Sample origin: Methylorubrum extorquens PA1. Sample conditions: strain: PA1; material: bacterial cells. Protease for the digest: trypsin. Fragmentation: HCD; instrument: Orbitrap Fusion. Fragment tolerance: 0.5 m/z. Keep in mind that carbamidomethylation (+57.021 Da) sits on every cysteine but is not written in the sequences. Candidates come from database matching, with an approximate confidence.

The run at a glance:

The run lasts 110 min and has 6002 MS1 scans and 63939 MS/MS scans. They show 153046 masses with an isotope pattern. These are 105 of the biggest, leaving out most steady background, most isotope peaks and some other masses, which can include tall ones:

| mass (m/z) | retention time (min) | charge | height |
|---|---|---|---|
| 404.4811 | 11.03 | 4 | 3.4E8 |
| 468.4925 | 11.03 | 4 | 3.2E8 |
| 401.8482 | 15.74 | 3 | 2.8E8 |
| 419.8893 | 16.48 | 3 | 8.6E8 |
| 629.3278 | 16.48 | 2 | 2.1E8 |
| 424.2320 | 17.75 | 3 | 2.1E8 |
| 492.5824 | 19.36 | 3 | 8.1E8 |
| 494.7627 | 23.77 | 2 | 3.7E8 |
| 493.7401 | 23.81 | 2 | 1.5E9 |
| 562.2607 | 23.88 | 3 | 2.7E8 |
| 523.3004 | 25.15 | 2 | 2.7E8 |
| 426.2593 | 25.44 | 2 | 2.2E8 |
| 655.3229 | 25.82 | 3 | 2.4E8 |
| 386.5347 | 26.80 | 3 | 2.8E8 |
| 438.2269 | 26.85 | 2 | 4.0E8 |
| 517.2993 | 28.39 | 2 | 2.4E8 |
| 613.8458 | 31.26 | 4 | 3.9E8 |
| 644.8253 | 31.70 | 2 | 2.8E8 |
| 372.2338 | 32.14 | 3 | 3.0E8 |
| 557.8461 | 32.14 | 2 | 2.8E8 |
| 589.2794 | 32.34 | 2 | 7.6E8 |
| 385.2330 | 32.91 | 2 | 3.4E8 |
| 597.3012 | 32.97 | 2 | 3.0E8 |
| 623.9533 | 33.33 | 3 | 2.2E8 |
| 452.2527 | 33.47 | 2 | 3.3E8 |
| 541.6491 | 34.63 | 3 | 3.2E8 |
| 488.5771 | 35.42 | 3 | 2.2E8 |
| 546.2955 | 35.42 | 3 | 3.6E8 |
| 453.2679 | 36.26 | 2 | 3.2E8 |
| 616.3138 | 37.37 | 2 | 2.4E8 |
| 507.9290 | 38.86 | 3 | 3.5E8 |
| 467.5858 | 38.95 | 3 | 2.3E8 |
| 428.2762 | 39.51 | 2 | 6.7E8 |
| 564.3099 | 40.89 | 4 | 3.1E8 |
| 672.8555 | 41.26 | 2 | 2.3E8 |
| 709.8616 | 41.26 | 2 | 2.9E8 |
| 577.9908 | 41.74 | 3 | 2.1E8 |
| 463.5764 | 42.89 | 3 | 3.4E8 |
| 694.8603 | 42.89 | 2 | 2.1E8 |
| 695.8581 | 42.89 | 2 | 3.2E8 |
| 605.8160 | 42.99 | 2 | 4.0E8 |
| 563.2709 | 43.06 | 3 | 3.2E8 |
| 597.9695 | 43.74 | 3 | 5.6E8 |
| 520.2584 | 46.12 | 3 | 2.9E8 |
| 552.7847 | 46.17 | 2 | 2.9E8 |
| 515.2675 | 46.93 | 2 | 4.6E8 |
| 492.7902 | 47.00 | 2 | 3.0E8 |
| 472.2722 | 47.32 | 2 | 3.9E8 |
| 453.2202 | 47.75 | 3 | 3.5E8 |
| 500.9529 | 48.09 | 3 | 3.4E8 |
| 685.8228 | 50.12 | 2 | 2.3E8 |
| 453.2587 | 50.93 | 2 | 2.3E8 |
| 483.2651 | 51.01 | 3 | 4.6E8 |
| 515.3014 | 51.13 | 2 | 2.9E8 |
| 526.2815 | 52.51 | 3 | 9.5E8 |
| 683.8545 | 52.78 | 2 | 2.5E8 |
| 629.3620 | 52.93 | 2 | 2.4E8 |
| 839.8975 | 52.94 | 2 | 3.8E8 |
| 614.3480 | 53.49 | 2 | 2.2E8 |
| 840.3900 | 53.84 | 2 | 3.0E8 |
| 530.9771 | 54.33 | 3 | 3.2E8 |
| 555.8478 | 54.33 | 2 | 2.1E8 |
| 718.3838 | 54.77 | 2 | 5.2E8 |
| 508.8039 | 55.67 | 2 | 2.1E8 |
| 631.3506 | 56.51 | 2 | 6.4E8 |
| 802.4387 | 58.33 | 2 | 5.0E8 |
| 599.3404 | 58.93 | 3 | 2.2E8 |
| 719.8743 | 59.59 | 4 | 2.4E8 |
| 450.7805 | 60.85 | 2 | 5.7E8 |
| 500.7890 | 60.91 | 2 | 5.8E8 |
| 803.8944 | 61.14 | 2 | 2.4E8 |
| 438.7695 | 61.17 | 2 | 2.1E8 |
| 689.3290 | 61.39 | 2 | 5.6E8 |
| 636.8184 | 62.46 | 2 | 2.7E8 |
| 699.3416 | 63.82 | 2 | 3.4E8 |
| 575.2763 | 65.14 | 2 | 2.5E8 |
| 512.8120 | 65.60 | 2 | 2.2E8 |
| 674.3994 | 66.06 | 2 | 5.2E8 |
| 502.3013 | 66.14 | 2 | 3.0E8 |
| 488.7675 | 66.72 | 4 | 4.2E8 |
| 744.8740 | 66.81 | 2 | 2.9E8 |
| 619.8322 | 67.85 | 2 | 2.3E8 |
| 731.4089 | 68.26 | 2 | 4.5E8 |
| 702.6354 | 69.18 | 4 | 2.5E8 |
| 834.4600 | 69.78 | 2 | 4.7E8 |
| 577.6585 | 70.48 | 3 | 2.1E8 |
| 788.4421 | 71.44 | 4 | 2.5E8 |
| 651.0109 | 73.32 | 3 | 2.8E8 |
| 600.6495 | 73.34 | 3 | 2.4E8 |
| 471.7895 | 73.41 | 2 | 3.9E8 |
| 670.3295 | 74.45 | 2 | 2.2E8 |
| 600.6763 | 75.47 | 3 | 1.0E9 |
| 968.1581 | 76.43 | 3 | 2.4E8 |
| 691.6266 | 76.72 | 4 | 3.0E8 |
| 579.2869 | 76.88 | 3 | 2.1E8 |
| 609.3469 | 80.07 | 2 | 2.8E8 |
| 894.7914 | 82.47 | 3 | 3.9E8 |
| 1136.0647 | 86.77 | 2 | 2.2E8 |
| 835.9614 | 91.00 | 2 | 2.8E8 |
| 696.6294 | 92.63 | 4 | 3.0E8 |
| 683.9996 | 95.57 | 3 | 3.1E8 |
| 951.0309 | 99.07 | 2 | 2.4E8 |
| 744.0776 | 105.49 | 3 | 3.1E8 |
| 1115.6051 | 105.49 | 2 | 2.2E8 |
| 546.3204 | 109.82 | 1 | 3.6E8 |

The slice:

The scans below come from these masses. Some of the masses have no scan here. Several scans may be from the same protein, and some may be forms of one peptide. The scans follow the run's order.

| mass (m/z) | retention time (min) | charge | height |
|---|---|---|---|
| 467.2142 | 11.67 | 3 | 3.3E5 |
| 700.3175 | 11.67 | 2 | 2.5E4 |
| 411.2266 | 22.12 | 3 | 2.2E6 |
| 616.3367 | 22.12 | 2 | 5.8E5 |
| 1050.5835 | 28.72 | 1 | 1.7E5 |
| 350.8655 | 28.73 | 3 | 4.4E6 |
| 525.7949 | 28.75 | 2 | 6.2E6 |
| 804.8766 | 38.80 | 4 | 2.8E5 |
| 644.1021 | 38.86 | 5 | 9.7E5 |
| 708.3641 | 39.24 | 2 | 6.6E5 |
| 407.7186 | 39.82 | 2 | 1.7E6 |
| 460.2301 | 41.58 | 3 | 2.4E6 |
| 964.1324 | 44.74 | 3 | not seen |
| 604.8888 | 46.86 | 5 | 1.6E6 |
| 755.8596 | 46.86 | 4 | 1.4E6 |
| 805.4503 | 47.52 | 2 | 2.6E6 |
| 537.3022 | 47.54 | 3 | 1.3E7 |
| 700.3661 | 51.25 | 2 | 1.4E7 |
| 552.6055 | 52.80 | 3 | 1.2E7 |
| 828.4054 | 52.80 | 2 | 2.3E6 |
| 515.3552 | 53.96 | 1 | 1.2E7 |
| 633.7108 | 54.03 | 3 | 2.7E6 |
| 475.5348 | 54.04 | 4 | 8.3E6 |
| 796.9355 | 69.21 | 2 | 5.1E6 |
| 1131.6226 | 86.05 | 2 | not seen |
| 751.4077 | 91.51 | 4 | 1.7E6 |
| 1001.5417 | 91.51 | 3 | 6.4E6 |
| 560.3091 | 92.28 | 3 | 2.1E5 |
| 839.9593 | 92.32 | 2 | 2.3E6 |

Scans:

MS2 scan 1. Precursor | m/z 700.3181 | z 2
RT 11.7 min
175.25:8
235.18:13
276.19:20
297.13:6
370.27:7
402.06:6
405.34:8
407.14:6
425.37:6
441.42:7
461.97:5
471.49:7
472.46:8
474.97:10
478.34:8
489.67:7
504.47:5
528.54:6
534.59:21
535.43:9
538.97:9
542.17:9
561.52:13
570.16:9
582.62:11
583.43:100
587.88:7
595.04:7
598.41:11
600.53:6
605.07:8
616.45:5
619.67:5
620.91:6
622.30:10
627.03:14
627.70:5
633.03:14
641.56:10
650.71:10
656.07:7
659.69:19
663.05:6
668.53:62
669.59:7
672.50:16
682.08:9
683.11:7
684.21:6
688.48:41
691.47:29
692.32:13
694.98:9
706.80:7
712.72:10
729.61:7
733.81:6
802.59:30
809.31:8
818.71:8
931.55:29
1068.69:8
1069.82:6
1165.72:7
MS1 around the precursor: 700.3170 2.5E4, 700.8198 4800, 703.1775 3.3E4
Fragment matches: y1 +R 175.25, y2 +T 276.19, y3 +E 405.34, y4 +V 504.47, y6 +PS 688.48, y7 +N 802.59, y7++ 402.06, y8 +E 931.55, y9 +H 1068.69, y10 +P 1165.72, y10++ 583.43, y11++ +S 627.03, b2 +M(+15.99)S 235.18, b5 +PHE 598.41, b7 +NP 809.31, a4 441.42, p-H2O++ 691.47, y9 M+1 1069.82
Leading candidate: M(+15.99)SPHENPSVETR
Chance of being right: 0.99
Protein: Fumarate hydratase class II (fumC, B7KQG6, Methylorubrum extorquens)

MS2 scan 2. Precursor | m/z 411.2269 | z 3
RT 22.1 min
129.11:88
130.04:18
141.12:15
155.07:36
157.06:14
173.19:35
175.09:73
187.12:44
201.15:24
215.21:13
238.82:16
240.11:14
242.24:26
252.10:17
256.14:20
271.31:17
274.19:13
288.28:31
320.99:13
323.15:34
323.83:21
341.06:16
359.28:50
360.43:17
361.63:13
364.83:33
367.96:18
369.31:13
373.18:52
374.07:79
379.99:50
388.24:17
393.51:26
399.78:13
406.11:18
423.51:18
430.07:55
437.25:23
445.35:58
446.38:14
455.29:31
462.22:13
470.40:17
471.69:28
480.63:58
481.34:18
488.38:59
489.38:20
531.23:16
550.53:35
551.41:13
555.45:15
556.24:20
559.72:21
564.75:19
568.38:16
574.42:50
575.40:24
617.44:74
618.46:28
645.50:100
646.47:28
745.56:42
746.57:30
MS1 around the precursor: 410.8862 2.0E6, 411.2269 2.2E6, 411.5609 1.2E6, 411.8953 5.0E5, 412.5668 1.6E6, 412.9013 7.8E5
Fragment matches: y1 +R 175.09, y2 +L 288.28, y3 +A 359.28, y4 +E 488.38, y5 +E 617.44, y6 +K 745.56, y7++ +L 430.07, y8++ +T 480.63, y10++ +GT 559.72, b8++ 437.25, b3-NH3 256.14, y6++ or b7++ 373.18, y3 M+1 360.43, y4 M+1 489.38, y5 M+1 618.46
Leading candidate: NGTTLKEEALR
Chance of being right: 0.99
Protein: Fumarate hydratase class II (fumC, B7KQG6, Methylorubrum extorquens)

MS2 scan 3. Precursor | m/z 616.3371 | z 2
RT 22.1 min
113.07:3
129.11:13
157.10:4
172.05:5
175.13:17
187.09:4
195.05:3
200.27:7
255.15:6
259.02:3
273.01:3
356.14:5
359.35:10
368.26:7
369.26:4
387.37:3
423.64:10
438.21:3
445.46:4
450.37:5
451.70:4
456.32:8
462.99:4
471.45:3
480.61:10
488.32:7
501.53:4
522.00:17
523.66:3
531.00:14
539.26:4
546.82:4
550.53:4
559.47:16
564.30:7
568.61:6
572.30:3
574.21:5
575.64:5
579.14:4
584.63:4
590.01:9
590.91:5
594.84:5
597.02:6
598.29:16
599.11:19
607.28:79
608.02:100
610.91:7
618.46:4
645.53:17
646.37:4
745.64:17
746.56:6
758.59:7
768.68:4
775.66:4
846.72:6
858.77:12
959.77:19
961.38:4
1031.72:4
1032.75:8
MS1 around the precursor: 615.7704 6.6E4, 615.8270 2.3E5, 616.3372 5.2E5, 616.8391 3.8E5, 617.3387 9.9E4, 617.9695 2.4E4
Same neutral mass as scan 2, at another charge and at about the same time. Recurring here: scan 2's y1, y3, y4, y6, y8++ and y10++.
Fragment matches: y1 +R 175.13, y3 +AL 359.35, y4 +E 488.32, y6 +KE 745.64, y7 +L 858.77, y8 +T 959.77, y8++ 480.61, y9++ +T 531.00, y10++ +G 559.47, y9-H2O++ 522.00, b3-H2O 255.15, b6-NH3 598.29, p-H2O++ 607.28, y6 M+1 746.56
Leading candidate: NGTTLKEEALR
Chance of being right: 0.99
Protein: Fumarate hydratase class II (fumC, B7KQG6, Methylorubrum extorquens)

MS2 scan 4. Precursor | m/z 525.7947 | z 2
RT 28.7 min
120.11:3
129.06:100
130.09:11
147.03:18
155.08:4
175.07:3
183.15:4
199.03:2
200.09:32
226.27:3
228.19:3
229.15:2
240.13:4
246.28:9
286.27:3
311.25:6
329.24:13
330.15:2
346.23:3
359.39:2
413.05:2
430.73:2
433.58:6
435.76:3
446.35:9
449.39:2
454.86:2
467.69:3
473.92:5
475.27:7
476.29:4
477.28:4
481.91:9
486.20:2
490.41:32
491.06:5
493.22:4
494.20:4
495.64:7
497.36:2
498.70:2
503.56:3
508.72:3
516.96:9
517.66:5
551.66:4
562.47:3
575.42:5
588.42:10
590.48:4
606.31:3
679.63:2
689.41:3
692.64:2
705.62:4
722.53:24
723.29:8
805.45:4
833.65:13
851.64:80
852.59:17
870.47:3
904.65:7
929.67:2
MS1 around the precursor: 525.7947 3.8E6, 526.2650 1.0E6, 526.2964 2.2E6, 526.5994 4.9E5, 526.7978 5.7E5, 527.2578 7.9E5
Fragment matches: y1 +K 147.03, y2 +V 246.28, y3 +I 359.39, y4 +S 446.35, y5 +E 575.42, y6 +F 722.53, y7 +E 851.64, y8++ +K 490.41, b2 +AK 200.09, b3 +E 329.24, b7 805.45, b8 +V 904.65, y1-H2O 129.06, b2-NH3 183.15, b3-H2O 311.25, b5-NH3 588.42, p-H2O++ 516.96, Imm-F 120.11, y7 M+1 852.59
Leading candidate: AKEFESIVK
Chance of being right: 0.99
Protein: Fumarate hydratase class II (fumC, B7KQG6, Methylorubrum extorquens)

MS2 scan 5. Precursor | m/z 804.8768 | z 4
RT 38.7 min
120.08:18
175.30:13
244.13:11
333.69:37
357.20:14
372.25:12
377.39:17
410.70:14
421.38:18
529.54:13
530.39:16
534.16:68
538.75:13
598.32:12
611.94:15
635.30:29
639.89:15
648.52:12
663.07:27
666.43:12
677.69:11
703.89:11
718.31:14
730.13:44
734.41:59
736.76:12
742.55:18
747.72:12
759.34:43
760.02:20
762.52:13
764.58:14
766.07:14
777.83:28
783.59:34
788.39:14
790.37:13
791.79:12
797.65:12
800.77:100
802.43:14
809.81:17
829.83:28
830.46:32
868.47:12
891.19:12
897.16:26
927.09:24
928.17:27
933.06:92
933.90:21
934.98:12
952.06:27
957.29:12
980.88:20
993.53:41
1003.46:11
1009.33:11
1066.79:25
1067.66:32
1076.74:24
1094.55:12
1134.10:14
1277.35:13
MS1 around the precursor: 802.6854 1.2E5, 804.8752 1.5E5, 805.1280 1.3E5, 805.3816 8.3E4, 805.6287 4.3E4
Fragment matches: y1 +R 175.30, y6 666.43, y6++ 333.69, y7 +M 797.65, y8 +A 868.47, y10++ +PT 534.16, y25+++ 933.06, b4 421.38, b18-H2O++ 993.53, y18+++ or b17+++ 635.30, b17++ or y18++ 952.06, p-H2O++++ 800.77, Imm-F 120.08
Leading candidate: SPVHPNDHCNRGQSSNDTFPTAMHIAVAR
Chance of being right: 0.90
Protein: Fumarate hydratase class II (fumC, B7KQG6, Methylorubrum extorquens)

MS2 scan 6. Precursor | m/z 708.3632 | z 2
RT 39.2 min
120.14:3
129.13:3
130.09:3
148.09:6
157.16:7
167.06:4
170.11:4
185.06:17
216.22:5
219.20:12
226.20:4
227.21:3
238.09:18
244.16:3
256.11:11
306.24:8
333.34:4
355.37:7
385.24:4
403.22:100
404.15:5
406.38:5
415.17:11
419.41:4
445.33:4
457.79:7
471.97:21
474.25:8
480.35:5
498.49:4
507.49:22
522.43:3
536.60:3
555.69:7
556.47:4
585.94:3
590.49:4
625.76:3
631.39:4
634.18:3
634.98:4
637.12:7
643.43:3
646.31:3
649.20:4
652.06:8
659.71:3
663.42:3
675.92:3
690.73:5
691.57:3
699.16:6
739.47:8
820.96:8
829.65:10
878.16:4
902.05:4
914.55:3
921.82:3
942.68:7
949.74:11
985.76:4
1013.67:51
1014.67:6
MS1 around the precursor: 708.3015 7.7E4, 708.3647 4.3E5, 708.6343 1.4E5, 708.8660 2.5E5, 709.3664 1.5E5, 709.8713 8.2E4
Fragment matches: y1 +E 148.09, y2 +A 219.20, y3 +S 306.24, y4 +P 403.22, y5 +A 474.25, b3 +VVR 355.37, b7 829.65, b7++ 415.17, b8 +L 942.68, b8++ 471.97, b9 +A 1013.67, b9++ 507.49, y1-H2O 130.09, y4-H2O 385.24, y4 M+1 404.15, b9 M+1 1014.67
Leading candidate: VVRPETM(+15.99)LAPSAE
Chance of being right: 0.99
Protein: Fumarate hydratase class II (fumC, B7KQG6, Methylorubrum extorquens)

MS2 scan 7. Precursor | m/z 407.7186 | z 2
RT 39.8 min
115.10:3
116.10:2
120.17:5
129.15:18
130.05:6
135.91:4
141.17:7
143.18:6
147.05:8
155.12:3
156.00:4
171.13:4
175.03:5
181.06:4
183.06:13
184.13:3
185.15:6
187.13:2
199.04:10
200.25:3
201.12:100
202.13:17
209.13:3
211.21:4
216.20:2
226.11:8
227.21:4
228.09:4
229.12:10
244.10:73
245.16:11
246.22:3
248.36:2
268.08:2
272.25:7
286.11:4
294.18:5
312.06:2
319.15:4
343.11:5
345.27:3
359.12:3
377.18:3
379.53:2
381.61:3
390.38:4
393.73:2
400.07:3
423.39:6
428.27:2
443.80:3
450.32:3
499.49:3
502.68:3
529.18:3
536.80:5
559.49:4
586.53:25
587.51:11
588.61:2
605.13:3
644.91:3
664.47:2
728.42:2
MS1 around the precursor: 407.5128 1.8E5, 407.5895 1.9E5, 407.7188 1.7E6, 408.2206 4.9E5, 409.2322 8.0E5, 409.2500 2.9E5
Fragment matches: y1 +K 147.05, y2 +P 244.10, y3 +D 359.12, y5 +GL 529.18, b2 +DL 229.12, b3 +G 286.11, b4 +G 343.11, y1-H2O 129.15, y2-H2O 226.11, b3-H2O 268.08, a2 201.12
Leading candidate: DLGGLDPK
Chance of being right: 0.98
Protein: Fumarate hydratase class II (fumC, B7KQG6, Methylorubrum extorquens)

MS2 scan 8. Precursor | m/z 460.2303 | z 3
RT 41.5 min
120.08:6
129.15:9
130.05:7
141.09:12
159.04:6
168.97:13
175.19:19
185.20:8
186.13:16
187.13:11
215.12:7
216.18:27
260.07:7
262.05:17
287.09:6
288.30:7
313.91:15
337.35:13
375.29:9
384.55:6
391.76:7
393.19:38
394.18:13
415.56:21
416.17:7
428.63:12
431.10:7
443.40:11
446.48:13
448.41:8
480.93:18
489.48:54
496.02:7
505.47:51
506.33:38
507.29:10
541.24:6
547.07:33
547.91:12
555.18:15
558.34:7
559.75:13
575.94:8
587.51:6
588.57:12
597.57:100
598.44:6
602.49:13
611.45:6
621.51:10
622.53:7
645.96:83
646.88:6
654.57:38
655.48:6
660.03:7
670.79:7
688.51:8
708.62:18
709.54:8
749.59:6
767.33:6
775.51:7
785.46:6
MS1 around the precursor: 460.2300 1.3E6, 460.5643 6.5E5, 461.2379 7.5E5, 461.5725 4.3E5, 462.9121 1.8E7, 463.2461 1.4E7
Fragment matches: y1 +R 175.19, y2 +S 262.05, y3 +M 393.19, y4 +L 506.33, y8++ 489.48, y9++ +D 547.07, y10++ +T 597.57, y11++ +N 654.57, b2 +AN 186.13, b3 +T 287.09, b5 +DR 558.34, b10++ 559.75, y3-H2O 375.29, b5-NH3 541.24, y3 M+1 394.18, y4 M+1 507.29
Leading candidate: ANTDRISDLMSR
Chance of being right: 0.99
Protein: Fumarate hydratase class II (fumC, B7KQG6, Methylorubrum extorquens)

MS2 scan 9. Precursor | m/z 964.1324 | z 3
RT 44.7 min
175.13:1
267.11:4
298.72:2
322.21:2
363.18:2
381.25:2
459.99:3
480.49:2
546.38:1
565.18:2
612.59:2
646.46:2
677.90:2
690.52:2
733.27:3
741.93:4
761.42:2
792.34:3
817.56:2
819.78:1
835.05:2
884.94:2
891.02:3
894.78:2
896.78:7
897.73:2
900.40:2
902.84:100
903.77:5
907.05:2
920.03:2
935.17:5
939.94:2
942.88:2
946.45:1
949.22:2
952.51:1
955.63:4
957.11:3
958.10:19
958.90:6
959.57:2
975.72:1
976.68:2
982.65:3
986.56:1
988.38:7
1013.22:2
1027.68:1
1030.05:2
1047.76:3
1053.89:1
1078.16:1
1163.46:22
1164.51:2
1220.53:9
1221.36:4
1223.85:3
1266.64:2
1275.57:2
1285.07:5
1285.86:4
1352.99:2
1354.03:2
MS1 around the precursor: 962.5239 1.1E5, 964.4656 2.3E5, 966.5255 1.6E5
Fragment matches: y8++ 459.99, y11 +TFG 1223.85, y17++ 957.11, y21++ 1163.46, y22++ +N 1220.53, y24+++ +HE 902.84, b3 +SPH 322.21, b5 +EN 565.18
Leading candidate: SPHENPSVETRTESDTFGPIEVPAHR as its M+1 isotope
Chance of being right: 0.90
Protein: Fumarate hydratase class II (fumC, B7KQG6, Methylorubrum extorquens)

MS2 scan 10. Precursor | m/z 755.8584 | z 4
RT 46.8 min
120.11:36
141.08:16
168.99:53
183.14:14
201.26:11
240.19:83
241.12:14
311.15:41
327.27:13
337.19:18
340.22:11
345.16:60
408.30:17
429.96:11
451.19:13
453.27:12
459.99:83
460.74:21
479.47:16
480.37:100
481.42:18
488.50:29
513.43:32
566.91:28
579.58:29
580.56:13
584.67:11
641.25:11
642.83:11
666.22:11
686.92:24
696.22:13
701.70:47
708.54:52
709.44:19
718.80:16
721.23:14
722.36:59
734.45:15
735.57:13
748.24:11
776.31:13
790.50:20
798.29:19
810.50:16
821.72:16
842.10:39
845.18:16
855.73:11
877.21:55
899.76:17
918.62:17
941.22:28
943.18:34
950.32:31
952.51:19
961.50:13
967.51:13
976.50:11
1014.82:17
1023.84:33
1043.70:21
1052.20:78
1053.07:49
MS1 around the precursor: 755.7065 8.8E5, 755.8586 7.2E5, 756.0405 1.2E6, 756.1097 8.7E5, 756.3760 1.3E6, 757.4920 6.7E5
Fragment matches: y4 480.37, y5 +V 579.58, y6 +E 708.54, y7 +I 821.72, y8 +P 918.62, y8++ 459.99, y9++ +G 488.50, b4 453.27, b15++ 842.10, b16++ +D 899.76, b17++ +T 950.32, b18++ +F 1023.84, b19++ +G 1052.20, b2-H2O 201.26, b9-H2O 961.50, b17-H2O++ 941.22, Imm-F 120.11, y4 M+1 481.42, y5 M+1 580.56, y6 M+1 709.44
Leading candidate: MSPHENPSVETRTESDTFGPIEVPAHR
Chance of being right: 0.90
Protein: Fumarate hydratase class II (fumC, B7KQG6, Methylorubrum extorquens)

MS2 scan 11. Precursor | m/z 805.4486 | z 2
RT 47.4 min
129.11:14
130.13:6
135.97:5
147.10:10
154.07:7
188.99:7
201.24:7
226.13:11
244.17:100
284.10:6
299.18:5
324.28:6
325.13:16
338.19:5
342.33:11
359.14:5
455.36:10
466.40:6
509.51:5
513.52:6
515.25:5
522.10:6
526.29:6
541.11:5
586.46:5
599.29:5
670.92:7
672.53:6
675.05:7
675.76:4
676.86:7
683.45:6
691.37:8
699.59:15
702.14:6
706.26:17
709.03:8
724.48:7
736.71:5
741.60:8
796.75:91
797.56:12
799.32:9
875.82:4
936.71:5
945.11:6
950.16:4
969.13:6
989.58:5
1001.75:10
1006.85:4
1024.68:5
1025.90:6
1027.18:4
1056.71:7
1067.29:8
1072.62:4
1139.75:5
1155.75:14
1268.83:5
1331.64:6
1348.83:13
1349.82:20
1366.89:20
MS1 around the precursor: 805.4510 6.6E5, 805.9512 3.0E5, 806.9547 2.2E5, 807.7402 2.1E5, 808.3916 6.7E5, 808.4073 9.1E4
Relative to scan 7, this peptide measures about 795.46 Da heavier. Recurring here: that scan's y1 and y2. Shifted by that mass: that scan's b2 to 1024.68 (b10 here).
Fragment matches: y1 +K 147.10, y2 +P 244.17, y6 586.46, y7 +L 699.59, y10 +NKD 1056.71, y11 +V 1155.75, y12 +L 1268.83, y14++ +AA 706.26, y15++ +A 741.60, b4 342.33, b5 +L 455.36, b10 1024.68, b14 1366.89, y1-H2O 129.11, b4-H2O 324.28, b4-NH3 325.13, b14-H2O 1348.83, b14-NH3 1349.82, p-H2O++ 796.75
Leading candidate: QAAALVNKDLGGLDPK
Chance of being right: 0.99
Protein: Fumarate hydratase class II (fumC, B7KQG6, Methylorubrum extorquens)

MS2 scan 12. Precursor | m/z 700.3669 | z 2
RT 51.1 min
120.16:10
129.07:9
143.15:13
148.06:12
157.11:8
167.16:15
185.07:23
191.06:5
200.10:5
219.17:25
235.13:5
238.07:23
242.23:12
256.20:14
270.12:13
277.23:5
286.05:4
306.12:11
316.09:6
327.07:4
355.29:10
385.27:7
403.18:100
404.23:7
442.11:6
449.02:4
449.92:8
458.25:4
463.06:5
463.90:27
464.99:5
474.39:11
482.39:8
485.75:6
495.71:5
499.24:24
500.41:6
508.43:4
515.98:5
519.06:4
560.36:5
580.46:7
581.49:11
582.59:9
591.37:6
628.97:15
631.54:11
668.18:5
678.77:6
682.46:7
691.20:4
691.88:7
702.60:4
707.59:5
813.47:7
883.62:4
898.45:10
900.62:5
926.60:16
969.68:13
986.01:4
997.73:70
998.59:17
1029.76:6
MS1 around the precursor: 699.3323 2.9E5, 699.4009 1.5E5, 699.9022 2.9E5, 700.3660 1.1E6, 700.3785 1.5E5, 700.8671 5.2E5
Relative to scan 6, the neutral mass is about 15.99 Da lighter. Recurring here: scan 6's b3, y1, y2, y3, y4 and y5. Shifted by that mass, divided by the ion's charge: scan 6's b7 to 813.47, b8 to 926.60, b8++ to 463.90, b9 to 997.73.
Fragment matches: y1 +E 148.06, y2 +A 219.17, y3 +S 306.12, y4 +P 403.18, y5 +A 474.39, b3 +VVR 355.29, b5 +PE 581.49, b6 +T 682.46, b7 +M 813.47, b8 +L 926.60, b8++ 463.90, b9 +A 997.73, y4-H2O 385.27, y4 M+1 404.23, b9 M+1 998.59
Leading candidate: VVRPETMLAPSAE
Chance of being right: 0.99
Protein: Fumarate hydratase class II (fumC, B7KQG6, Methylorubrum extorquens)

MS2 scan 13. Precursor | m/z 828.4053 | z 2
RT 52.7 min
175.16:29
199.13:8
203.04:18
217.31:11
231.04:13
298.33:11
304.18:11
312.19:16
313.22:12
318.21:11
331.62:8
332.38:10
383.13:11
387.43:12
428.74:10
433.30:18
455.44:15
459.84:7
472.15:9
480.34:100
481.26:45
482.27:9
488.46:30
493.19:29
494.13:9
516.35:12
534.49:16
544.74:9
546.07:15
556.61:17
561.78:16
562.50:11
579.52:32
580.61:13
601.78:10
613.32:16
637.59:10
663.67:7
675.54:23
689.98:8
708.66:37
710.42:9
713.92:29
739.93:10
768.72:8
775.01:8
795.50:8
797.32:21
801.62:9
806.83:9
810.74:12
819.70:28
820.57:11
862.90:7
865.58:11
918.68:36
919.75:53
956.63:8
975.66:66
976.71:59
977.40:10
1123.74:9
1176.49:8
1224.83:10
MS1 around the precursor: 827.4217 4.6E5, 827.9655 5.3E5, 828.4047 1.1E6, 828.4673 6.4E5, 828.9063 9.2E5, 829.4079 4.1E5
Relative to scan 10, the neutral mass is about 1364.61 Da lighter. Recurring here: that scan's y4, y5, y6, y8, y8++ and y9++.
Fragment matches: y1 +R 175.16, y2 +H 312.19, y3 +A 383.13, y4 +P 480.34, y5 +V 579.52, y6 +E 708.66, y8 +PI 918.68, y8++ 459.84, y9 +G 975.66, y9++ 488.46, b2 +TE 231.04, b3 +S 318.21, b4 +D 433.30, b5 +T 534.49, b11 1176.49, b5-H2O 516.35, b6-H2O 663.67, a2 203.04, p-H2O++ 819.70, y5 M+1 580.61
Leading candidate: TESDTFGPIEVPAHR
Chance of being right: 0.99
Protein: Fumarate hydratase class II (fumC, B7KQG6, Methylorubrum extorquens)

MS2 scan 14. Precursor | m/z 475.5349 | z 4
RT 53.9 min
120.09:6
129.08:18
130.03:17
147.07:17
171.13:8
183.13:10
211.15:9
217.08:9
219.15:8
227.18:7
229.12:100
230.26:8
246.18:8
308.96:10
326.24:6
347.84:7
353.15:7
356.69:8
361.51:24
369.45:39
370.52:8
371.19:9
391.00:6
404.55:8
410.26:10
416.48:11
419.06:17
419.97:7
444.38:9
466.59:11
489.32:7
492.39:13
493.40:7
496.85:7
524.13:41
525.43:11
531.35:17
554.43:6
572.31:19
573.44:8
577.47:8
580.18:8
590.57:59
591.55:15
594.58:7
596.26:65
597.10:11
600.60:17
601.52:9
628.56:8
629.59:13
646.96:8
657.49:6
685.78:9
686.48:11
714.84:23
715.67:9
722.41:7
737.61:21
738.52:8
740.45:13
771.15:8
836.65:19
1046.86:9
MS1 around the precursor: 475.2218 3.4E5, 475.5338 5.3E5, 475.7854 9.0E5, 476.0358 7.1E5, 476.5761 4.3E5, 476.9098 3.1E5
Fragment matches: y1 +K 147.07, y2 +V 246.18, y4 +GI 416.48, y6 +AL 600.60, y7 +H 737.61, y7++ 369.45, y8 +V 836.65, y8++ 419.06, y10 +PL 1046.86, y10++ 524.13, y16+++ 577.47, y17+++ +G 596.26, b2 +IG 171.13, b15++ 771.15, a6 657.49, y6 M+1 601.52, y7 M+1 738.52
Leading candidate: IGTERQPAPLVHALGIVK
Chance of being right: 0.99
Protein: Fumarate hydratase class II (fumC, B7KQG6, Methylorubrum extorquens)

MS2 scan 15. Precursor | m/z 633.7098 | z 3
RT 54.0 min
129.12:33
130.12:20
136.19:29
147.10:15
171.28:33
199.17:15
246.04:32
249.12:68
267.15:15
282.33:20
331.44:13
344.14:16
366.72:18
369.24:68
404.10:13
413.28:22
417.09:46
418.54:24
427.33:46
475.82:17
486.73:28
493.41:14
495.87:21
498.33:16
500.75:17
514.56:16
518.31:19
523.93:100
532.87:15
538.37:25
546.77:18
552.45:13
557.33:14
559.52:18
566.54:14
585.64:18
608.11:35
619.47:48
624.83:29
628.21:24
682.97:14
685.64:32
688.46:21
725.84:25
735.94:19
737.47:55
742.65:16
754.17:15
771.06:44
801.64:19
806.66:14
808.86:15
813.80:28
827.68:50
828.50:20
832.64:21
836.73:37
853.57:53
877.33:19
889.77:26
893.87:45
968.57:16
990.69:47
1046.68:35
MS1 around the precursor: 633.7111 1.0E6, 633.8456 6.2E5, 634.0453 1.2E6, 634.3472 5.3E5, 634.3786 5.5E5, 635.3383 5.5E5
Same neutral mass as scan 14, in a different charge state and at about the same time. Shared peaks include scan 14's b2, b15++, y1, y2, y7, y8, y10 and y10++.
Fragment matches: y1 +K 147.10, y2 +V 246.04, y7 737.47, y8 +V 836.73, y10 +PL 1046.68, y10++ 523.93, y11++ +A 559.52, y12++ +P 608.11, y14+++ +RQ 500.75, y17++ +GTE 893.87, b2 +IG 171.28, b5 +TER 557.33, b8 +QPA 853.57, b8++ 427.33, b14++ 742.65, b15++ +G 771.06, b15+++ 514.56, b16++ +I 827.68, b17++ +V 877.33, y1-H2O 129.12, b6 or b13++ 685.64
Leading candidate: IGTERQPAPLVHALGIVK
Chance of being right: 0.99
Protein: Fumarate hydratase class II (fumC, B7KQG6, Methylorubrum extorquens)

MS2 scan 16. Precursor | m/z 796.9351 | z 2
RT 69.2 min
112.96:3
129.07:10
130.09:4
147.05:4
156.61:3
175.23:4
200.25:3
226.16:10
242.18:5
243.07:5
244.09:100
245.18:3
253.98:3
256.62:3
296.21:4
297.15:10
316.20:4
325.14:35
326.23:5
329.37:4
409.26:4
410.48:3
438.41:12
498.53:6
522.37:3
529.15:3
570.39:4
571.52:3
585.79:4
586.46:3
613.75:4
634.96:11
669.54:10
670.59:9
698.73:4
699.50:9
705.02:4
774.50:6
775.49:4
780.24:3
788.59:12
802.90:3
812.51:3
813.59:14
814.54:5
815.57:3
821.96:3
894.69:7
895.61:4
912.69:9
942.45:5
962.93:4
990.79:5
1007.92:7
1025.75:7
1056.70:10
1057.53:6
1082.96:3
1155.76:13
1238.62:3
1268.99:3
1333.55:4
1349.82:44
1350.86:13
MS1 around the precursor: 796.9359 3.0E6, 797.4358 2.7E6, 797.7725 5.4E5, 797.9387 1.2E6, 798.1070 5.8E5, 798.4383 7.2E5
Against scan 11, the neutral mass is about 17.03 Da lighter. Recurring here: that scan's y1, y2, y6, y7, y10, y11 and y12. Moved by the same mass: that scan's b4 to 325.14, b5 to 438.41, b14 to 1349.82.
Fragment matches: y1 +K 147.05, y2 +P 244.09, y6 586.46, y7 +L 699.50, y10 +NKD 1056.70, y11 +V 1155.76, y12 +L 1268.99, y12++ 634.96, b4 325.14, b5 +L 438.41, b9 894.69, b14 1349.82, y1-H2O 129.07, a3 226.16, a4 297.15, b9 M+1 895.61, y10 M+1 1057.53, b14 M+1 1350.86
Leading candidate: (-17.03)-QAAALVNKDLGGLDPK
Chance of being right: 0.99
Protein: Fumarate hydratase class II (fumC, B7KQG6, Methylorubrum extorquens)

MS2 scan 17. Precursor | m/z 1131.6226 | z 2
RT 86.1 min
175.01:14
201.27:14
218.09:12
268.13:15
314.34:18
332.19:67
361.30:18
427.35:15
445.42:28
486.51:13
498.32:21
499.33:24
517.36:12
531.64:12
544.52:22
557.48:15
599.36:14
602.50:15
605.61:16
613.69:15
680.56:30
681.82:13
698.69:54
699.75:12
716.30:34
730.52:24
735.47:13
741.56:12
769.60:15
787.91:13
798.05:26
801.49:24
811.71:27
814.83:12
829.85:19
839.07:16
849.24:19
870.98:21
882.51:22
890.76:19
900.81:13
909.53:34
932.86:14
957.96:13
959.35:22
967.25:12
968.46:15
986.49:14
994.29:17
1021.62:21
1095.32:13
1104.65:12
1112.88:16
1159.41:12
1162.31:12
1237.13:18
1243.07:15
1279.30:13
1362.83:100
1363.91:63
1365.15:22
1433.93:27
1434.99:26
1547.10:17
Fragment matches: y2 +AK 218.09, y5 +AEI 531.64, y6 +A 602.50, y7 +K 730.52, y13 1362.83, y14 +A 1433.93, y15 +L 1547.10, y18++ +VTA 909.53, b2 +SL 201.27, b3 +M 332.19, b4 +L 445.42, b5 +V 544.52, b7 +TA 716.30, b8 +L 829.85, b4-H2O 427.35, b7-H2O 698.69, b8-H2O 811.71, b9-H2O 882.51, a8 801.49, b3-H2O or y3-NH3 314.34, b9 or y18-H2O++ 900.81, b7-H2O M+1 699.75, y13 M+1 1363.91, y14 M+1 1434.99
Leading candidate: SLMLVTALAPSIGYDKAAEIAK
Chance of being right: 0.99
Protein: Fumarate hydratase class II (fumC, B7KQG6, Methylorubrum extorquens)

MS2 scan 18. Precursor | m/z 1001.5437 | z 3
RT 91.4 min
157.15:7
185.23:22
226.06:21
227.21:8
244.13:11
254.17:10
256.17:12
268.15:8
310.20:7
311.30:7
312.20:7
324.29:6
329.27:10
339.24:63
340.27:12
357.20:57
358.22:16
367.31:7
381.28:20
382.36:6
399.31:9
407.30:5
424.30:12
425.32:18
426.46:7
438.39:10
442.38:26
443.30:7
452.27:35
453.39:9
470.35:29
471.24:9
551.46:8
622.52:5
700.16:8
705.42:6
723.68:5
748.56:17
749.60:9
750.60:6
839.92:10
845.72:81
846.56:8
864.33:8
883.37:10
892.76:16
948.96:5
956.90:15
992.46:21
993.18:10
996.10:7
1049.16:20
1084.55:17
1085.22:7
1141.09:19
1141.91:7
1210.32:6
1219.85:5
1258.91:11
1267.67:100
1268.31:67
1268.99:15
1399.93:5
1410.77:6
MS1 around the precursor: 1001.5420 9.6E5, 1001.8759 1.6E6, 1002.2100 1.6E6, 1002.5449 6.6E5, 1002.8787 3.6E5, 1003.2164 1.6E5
Fragment matches: y6 748.56, y17++ 864.33, y18++ +G 892.76, y19++ +Q 956.90, y20++ +A 992.46, y22++ +AL 1084.55, y23++ +L 1141.09, b2 +IA 185.23, b3 +A 256.17, b4 +T 357.20, b5 +L 470.35, b8 +PGV 723.68, b13 1219.85, b4-H2O 339.24, b5-H2O 452.27, b8-H2O 705.42, a4 329.27, a5 442.38, b14-H2O or y26-NH3++ 1258.91, b4 M+1 358.22, b5-H2O M+1 453.39, b5 M+1 471.24, y6 M+1 749.60
Leading candidate: IAATLPGVLALAQGGTAVGTGLNAHPEFAER
Chance of being right: 0.90
Protein: Fumarate hydratase class II (fumC, B7KQG6, Methylorubrum extorquens)

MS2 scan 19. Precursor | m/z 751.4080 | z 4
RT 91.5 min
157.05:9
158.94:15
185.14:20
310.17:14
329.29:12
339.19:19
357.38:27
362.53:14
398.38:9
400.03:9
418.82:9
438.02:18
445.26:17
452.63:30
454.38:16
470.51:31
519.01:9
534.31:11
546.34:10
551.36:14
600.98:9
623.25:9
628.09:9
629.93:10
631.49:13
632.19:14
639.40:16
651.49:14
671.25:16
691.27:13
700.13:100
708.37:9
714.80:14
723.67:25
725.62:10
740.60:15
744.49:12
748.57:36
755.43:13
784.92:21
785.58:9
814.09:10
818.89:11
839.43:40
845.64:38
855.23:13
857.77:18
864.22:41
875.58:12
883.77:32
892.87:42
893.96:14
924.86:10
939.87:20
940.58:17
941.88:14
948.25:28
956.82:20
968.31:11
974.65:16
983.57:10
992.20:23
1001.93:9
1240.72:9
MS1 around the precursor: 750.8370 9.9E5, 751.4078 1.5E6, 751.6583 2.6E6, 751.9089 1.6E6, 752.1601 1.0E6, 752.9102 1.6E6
The same neutral mass as scan 18, in a different charge state and at about the same time. The peaks in common include scan 18's b4, b5, b8, y6, y17++, y18++, y19++ and y20++.
Fragment matches: y5 651.49, y6 +P 748.57, y11 1240.72, y13++ +GT 700.13, y17++ 864.22, y18++ +G 892.87, y19++ +Q 956.82, y20++ +A 992.20, b4 357.38, b5 +L 470.51, b8 +PGV 723.67, y17-H2O++ 855.23
Leading candidate: IAATLPGVLALAQGGTAVGTGLNAHPEFAER
Chance of being right: 0.90
Protein: Fumarate hydratase class II (fumC, B7KQG6, Methylorubrum extorquens)

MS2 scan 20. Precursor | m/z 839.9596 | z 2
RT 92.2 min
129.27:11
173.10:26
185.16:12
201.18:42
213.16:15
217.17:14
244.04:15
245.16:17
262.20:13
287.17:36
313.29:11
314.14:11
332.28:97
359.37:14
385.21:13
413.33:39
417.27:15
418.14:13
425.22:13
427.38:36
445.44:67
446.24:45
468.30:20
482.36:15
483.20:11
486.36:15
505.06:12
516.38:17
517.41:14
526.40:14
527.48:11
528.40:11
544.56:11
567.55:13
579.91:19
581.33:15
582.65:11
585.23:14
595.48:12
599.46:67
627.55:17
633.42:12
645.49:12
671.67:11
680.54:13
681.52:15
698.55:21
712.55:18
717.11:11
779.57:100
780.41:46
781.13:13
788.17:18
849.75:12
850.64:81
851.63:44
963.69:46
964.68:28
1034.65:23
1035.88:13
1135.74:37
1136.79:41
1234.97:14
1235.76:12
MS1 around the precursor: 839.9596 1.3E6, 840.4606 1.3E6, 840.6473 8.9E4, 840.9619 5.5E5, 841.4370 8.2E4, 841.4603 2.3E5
Against scan 17, the neutral mass is about 583.33 Da lighter. Shared peaks include scan 17's b2, b3, b4 and b5. Shifted by that mass: scan 17's y13 to 779.57 (y7 here), y14 to 850.64 (y8 here), y15 to 963.69 (y9 here).
Fragment matches: y2 +DK 262.20, y3 +Y 425.22, y4 +G 482.36, y5 +I 595.48, y7 +PS 779.57, y8 +A 850.64, y9 +L 963.69, y10 +A 1034.65, y11 +T 1135.74, b2 +SL 201.18, b3 +M 332.28, b4 +L 445.44, b5 +V 544.56, b6 +T 645.49, y1-H2O 129.27, b4-H2O 427.38, b5-H2O 526.40, b6-H2O 627.55, b7-H2O 698.55, a5 516.38, y7 M+1 780.41, y8 M+1 851.63, y9 M+1 964.68
Leading candidate: SLMLVTALAPSIGYDK
Chance of being right: 0.99
Protein: Fumarate hydratase class II (fumC, B7KQG6, Methylorubrum extorquens)

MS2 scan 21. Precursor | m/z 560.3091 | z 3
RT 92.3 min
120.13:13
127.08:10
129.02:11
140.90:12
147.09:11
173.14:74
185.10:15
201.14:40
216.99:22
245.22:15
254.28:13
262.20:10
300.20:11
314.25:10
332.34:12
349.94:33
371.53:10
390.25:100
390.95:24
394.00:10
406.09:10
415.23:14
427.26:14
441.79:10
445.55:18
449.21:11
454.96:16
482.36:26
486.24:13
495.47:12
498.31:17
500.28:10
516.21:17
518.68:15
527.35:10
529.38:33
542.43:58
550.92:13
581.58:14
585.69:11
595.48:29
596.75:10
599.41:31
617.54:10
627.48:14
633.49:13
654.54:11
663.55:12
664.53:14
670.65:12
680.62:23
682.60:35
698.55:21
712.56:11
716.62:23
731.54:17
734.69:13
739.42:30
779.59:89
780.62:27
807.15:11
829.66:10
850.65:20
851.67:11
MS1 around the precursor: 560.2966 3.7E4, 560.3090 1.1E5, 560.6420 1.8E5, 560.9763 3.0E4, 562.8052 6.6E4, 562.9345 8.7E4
The same neutral mass as scan 20, in a different charge state and at about the same time. Shared peaks include scan 20's b3, y2, y5, y7 and y8.
Fragment matches: y2 +DK 262.20, y5 +IGY 595.48, y6 +S 682.60, y7 +P 779.59, y8 +A 850.65, b3 +SLM 332.34, b7 716.62, b8 +L 829.66, b12++ 599.41, y6-H2O 664.53, b7-H2O 698.55, y4 or y9++ 482.36, y7 M+1 780.62, y8 M+1 851.67
Leading candidate: SLMLVTALAPSIGYDK
Chance of being right: 0.99
Protein: Fumarate hydratase class II (fumC, B7KQG6, Methylorubrum extorquens)

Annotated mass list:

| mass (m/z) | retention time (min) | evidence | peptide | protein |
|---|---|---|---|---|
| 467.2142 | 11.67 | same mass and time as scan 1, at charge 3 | M(+15.99)SPHENPSVETR | fumC |
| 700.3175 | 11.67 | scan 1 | M(+15.99)SPHENPSVETR | fumC |
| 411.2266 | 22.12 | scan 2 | NGTTLKEEALR | fumC |
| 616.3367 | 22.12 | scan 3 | NGTTLKEEALR | fumC |
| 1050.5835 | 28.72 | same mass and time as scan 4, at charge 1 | AKEFESIVK | fumC |
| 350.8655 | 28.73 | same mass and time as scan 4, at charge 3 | AKEFESIVK | fumC |
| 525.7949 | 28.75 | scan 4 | AKEFESIVK | fumC |
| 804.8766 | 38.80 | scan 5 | SPVHPNDHCNRGQSSNDTFPTAMHIAVAR | fumC |
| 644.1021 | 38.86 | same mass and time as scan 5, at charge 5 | SPVHPNDHCNRGQSSNDTFPTAMHIAVAR | fumC |
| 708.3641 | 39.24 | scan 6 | VVRPETM(+15.99)LAPSAE | fumC |
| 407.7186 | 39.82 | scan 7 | DLGGLDPK | fumC |
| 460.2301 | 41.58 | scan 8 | ANTDRISDLMSR | fumC |
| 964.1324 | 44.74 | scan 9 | SPHENPSVETRTESDTFGPIEVPAHR as its M+1 isotope | fumC |
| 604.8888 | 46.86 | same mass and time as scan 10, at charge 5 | MSPHENPSVETRTESDTFGPIEVPAHR | fumC |
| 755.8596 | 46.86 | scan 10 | MSPHENPSVETRTESDTFGPIEVPAHR | fumC |
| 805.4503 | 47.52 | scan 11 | QAAALVNKDLGGLDPK | fumC |
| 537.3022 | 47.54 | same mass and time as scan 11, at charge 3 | QAAALVNKDLGGLDPK | fumC |
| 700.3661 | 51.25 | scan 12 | VVRPETMLAPSAE | fumC |
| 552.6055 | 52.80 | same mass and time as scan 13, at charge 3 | TESDTFGPIEVPAHR | fumC |
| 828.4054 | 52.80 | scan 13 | TESDTFGPIEVPAHR | fumC |
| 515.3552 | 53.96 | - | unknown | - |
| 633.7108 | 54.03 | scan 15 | IGTERQPAPLVHALGIVK | fumC |
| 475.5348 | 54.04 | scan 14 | IGTERQPAPLVHALGIVK | fumC |
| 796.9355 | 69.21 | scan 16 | (-17.03)-QAAALVNKDLGGLDPK | fumC |
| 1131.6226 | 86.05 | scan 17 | SLMLVTALAPSIGYDKAAEIAK | fumC |
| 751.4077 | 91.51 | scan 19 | IAATLPGVLALAQGGTAVGTGLNAHPEFAER | fumC |
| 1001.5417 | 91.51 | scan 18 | IAATLPGVLALAQGGTAVGTGLNAHPEFAER | fumC |
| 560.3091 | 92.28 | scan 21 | SLMLVTALAPSIGYDK | fumC |
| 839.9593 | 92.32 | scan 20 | SLMLVTALAPSIGYDK | fumC |

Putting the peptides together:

- Scans 1, 2, 3, 4, 5, 6, 7, 8, 9, 10, 11, 12, 13, 14, 15, 16, 17, 18, 19, 20 and 21: 15 peptides of Fumarate hydratase class II (fumC, B7KQG6, Methylorubrum extorquens). These scans cover residues 1-27, 42-75, 133-161, 182-190, 222-252, 400-433, 438-448 and 460-472 of its 472 residues.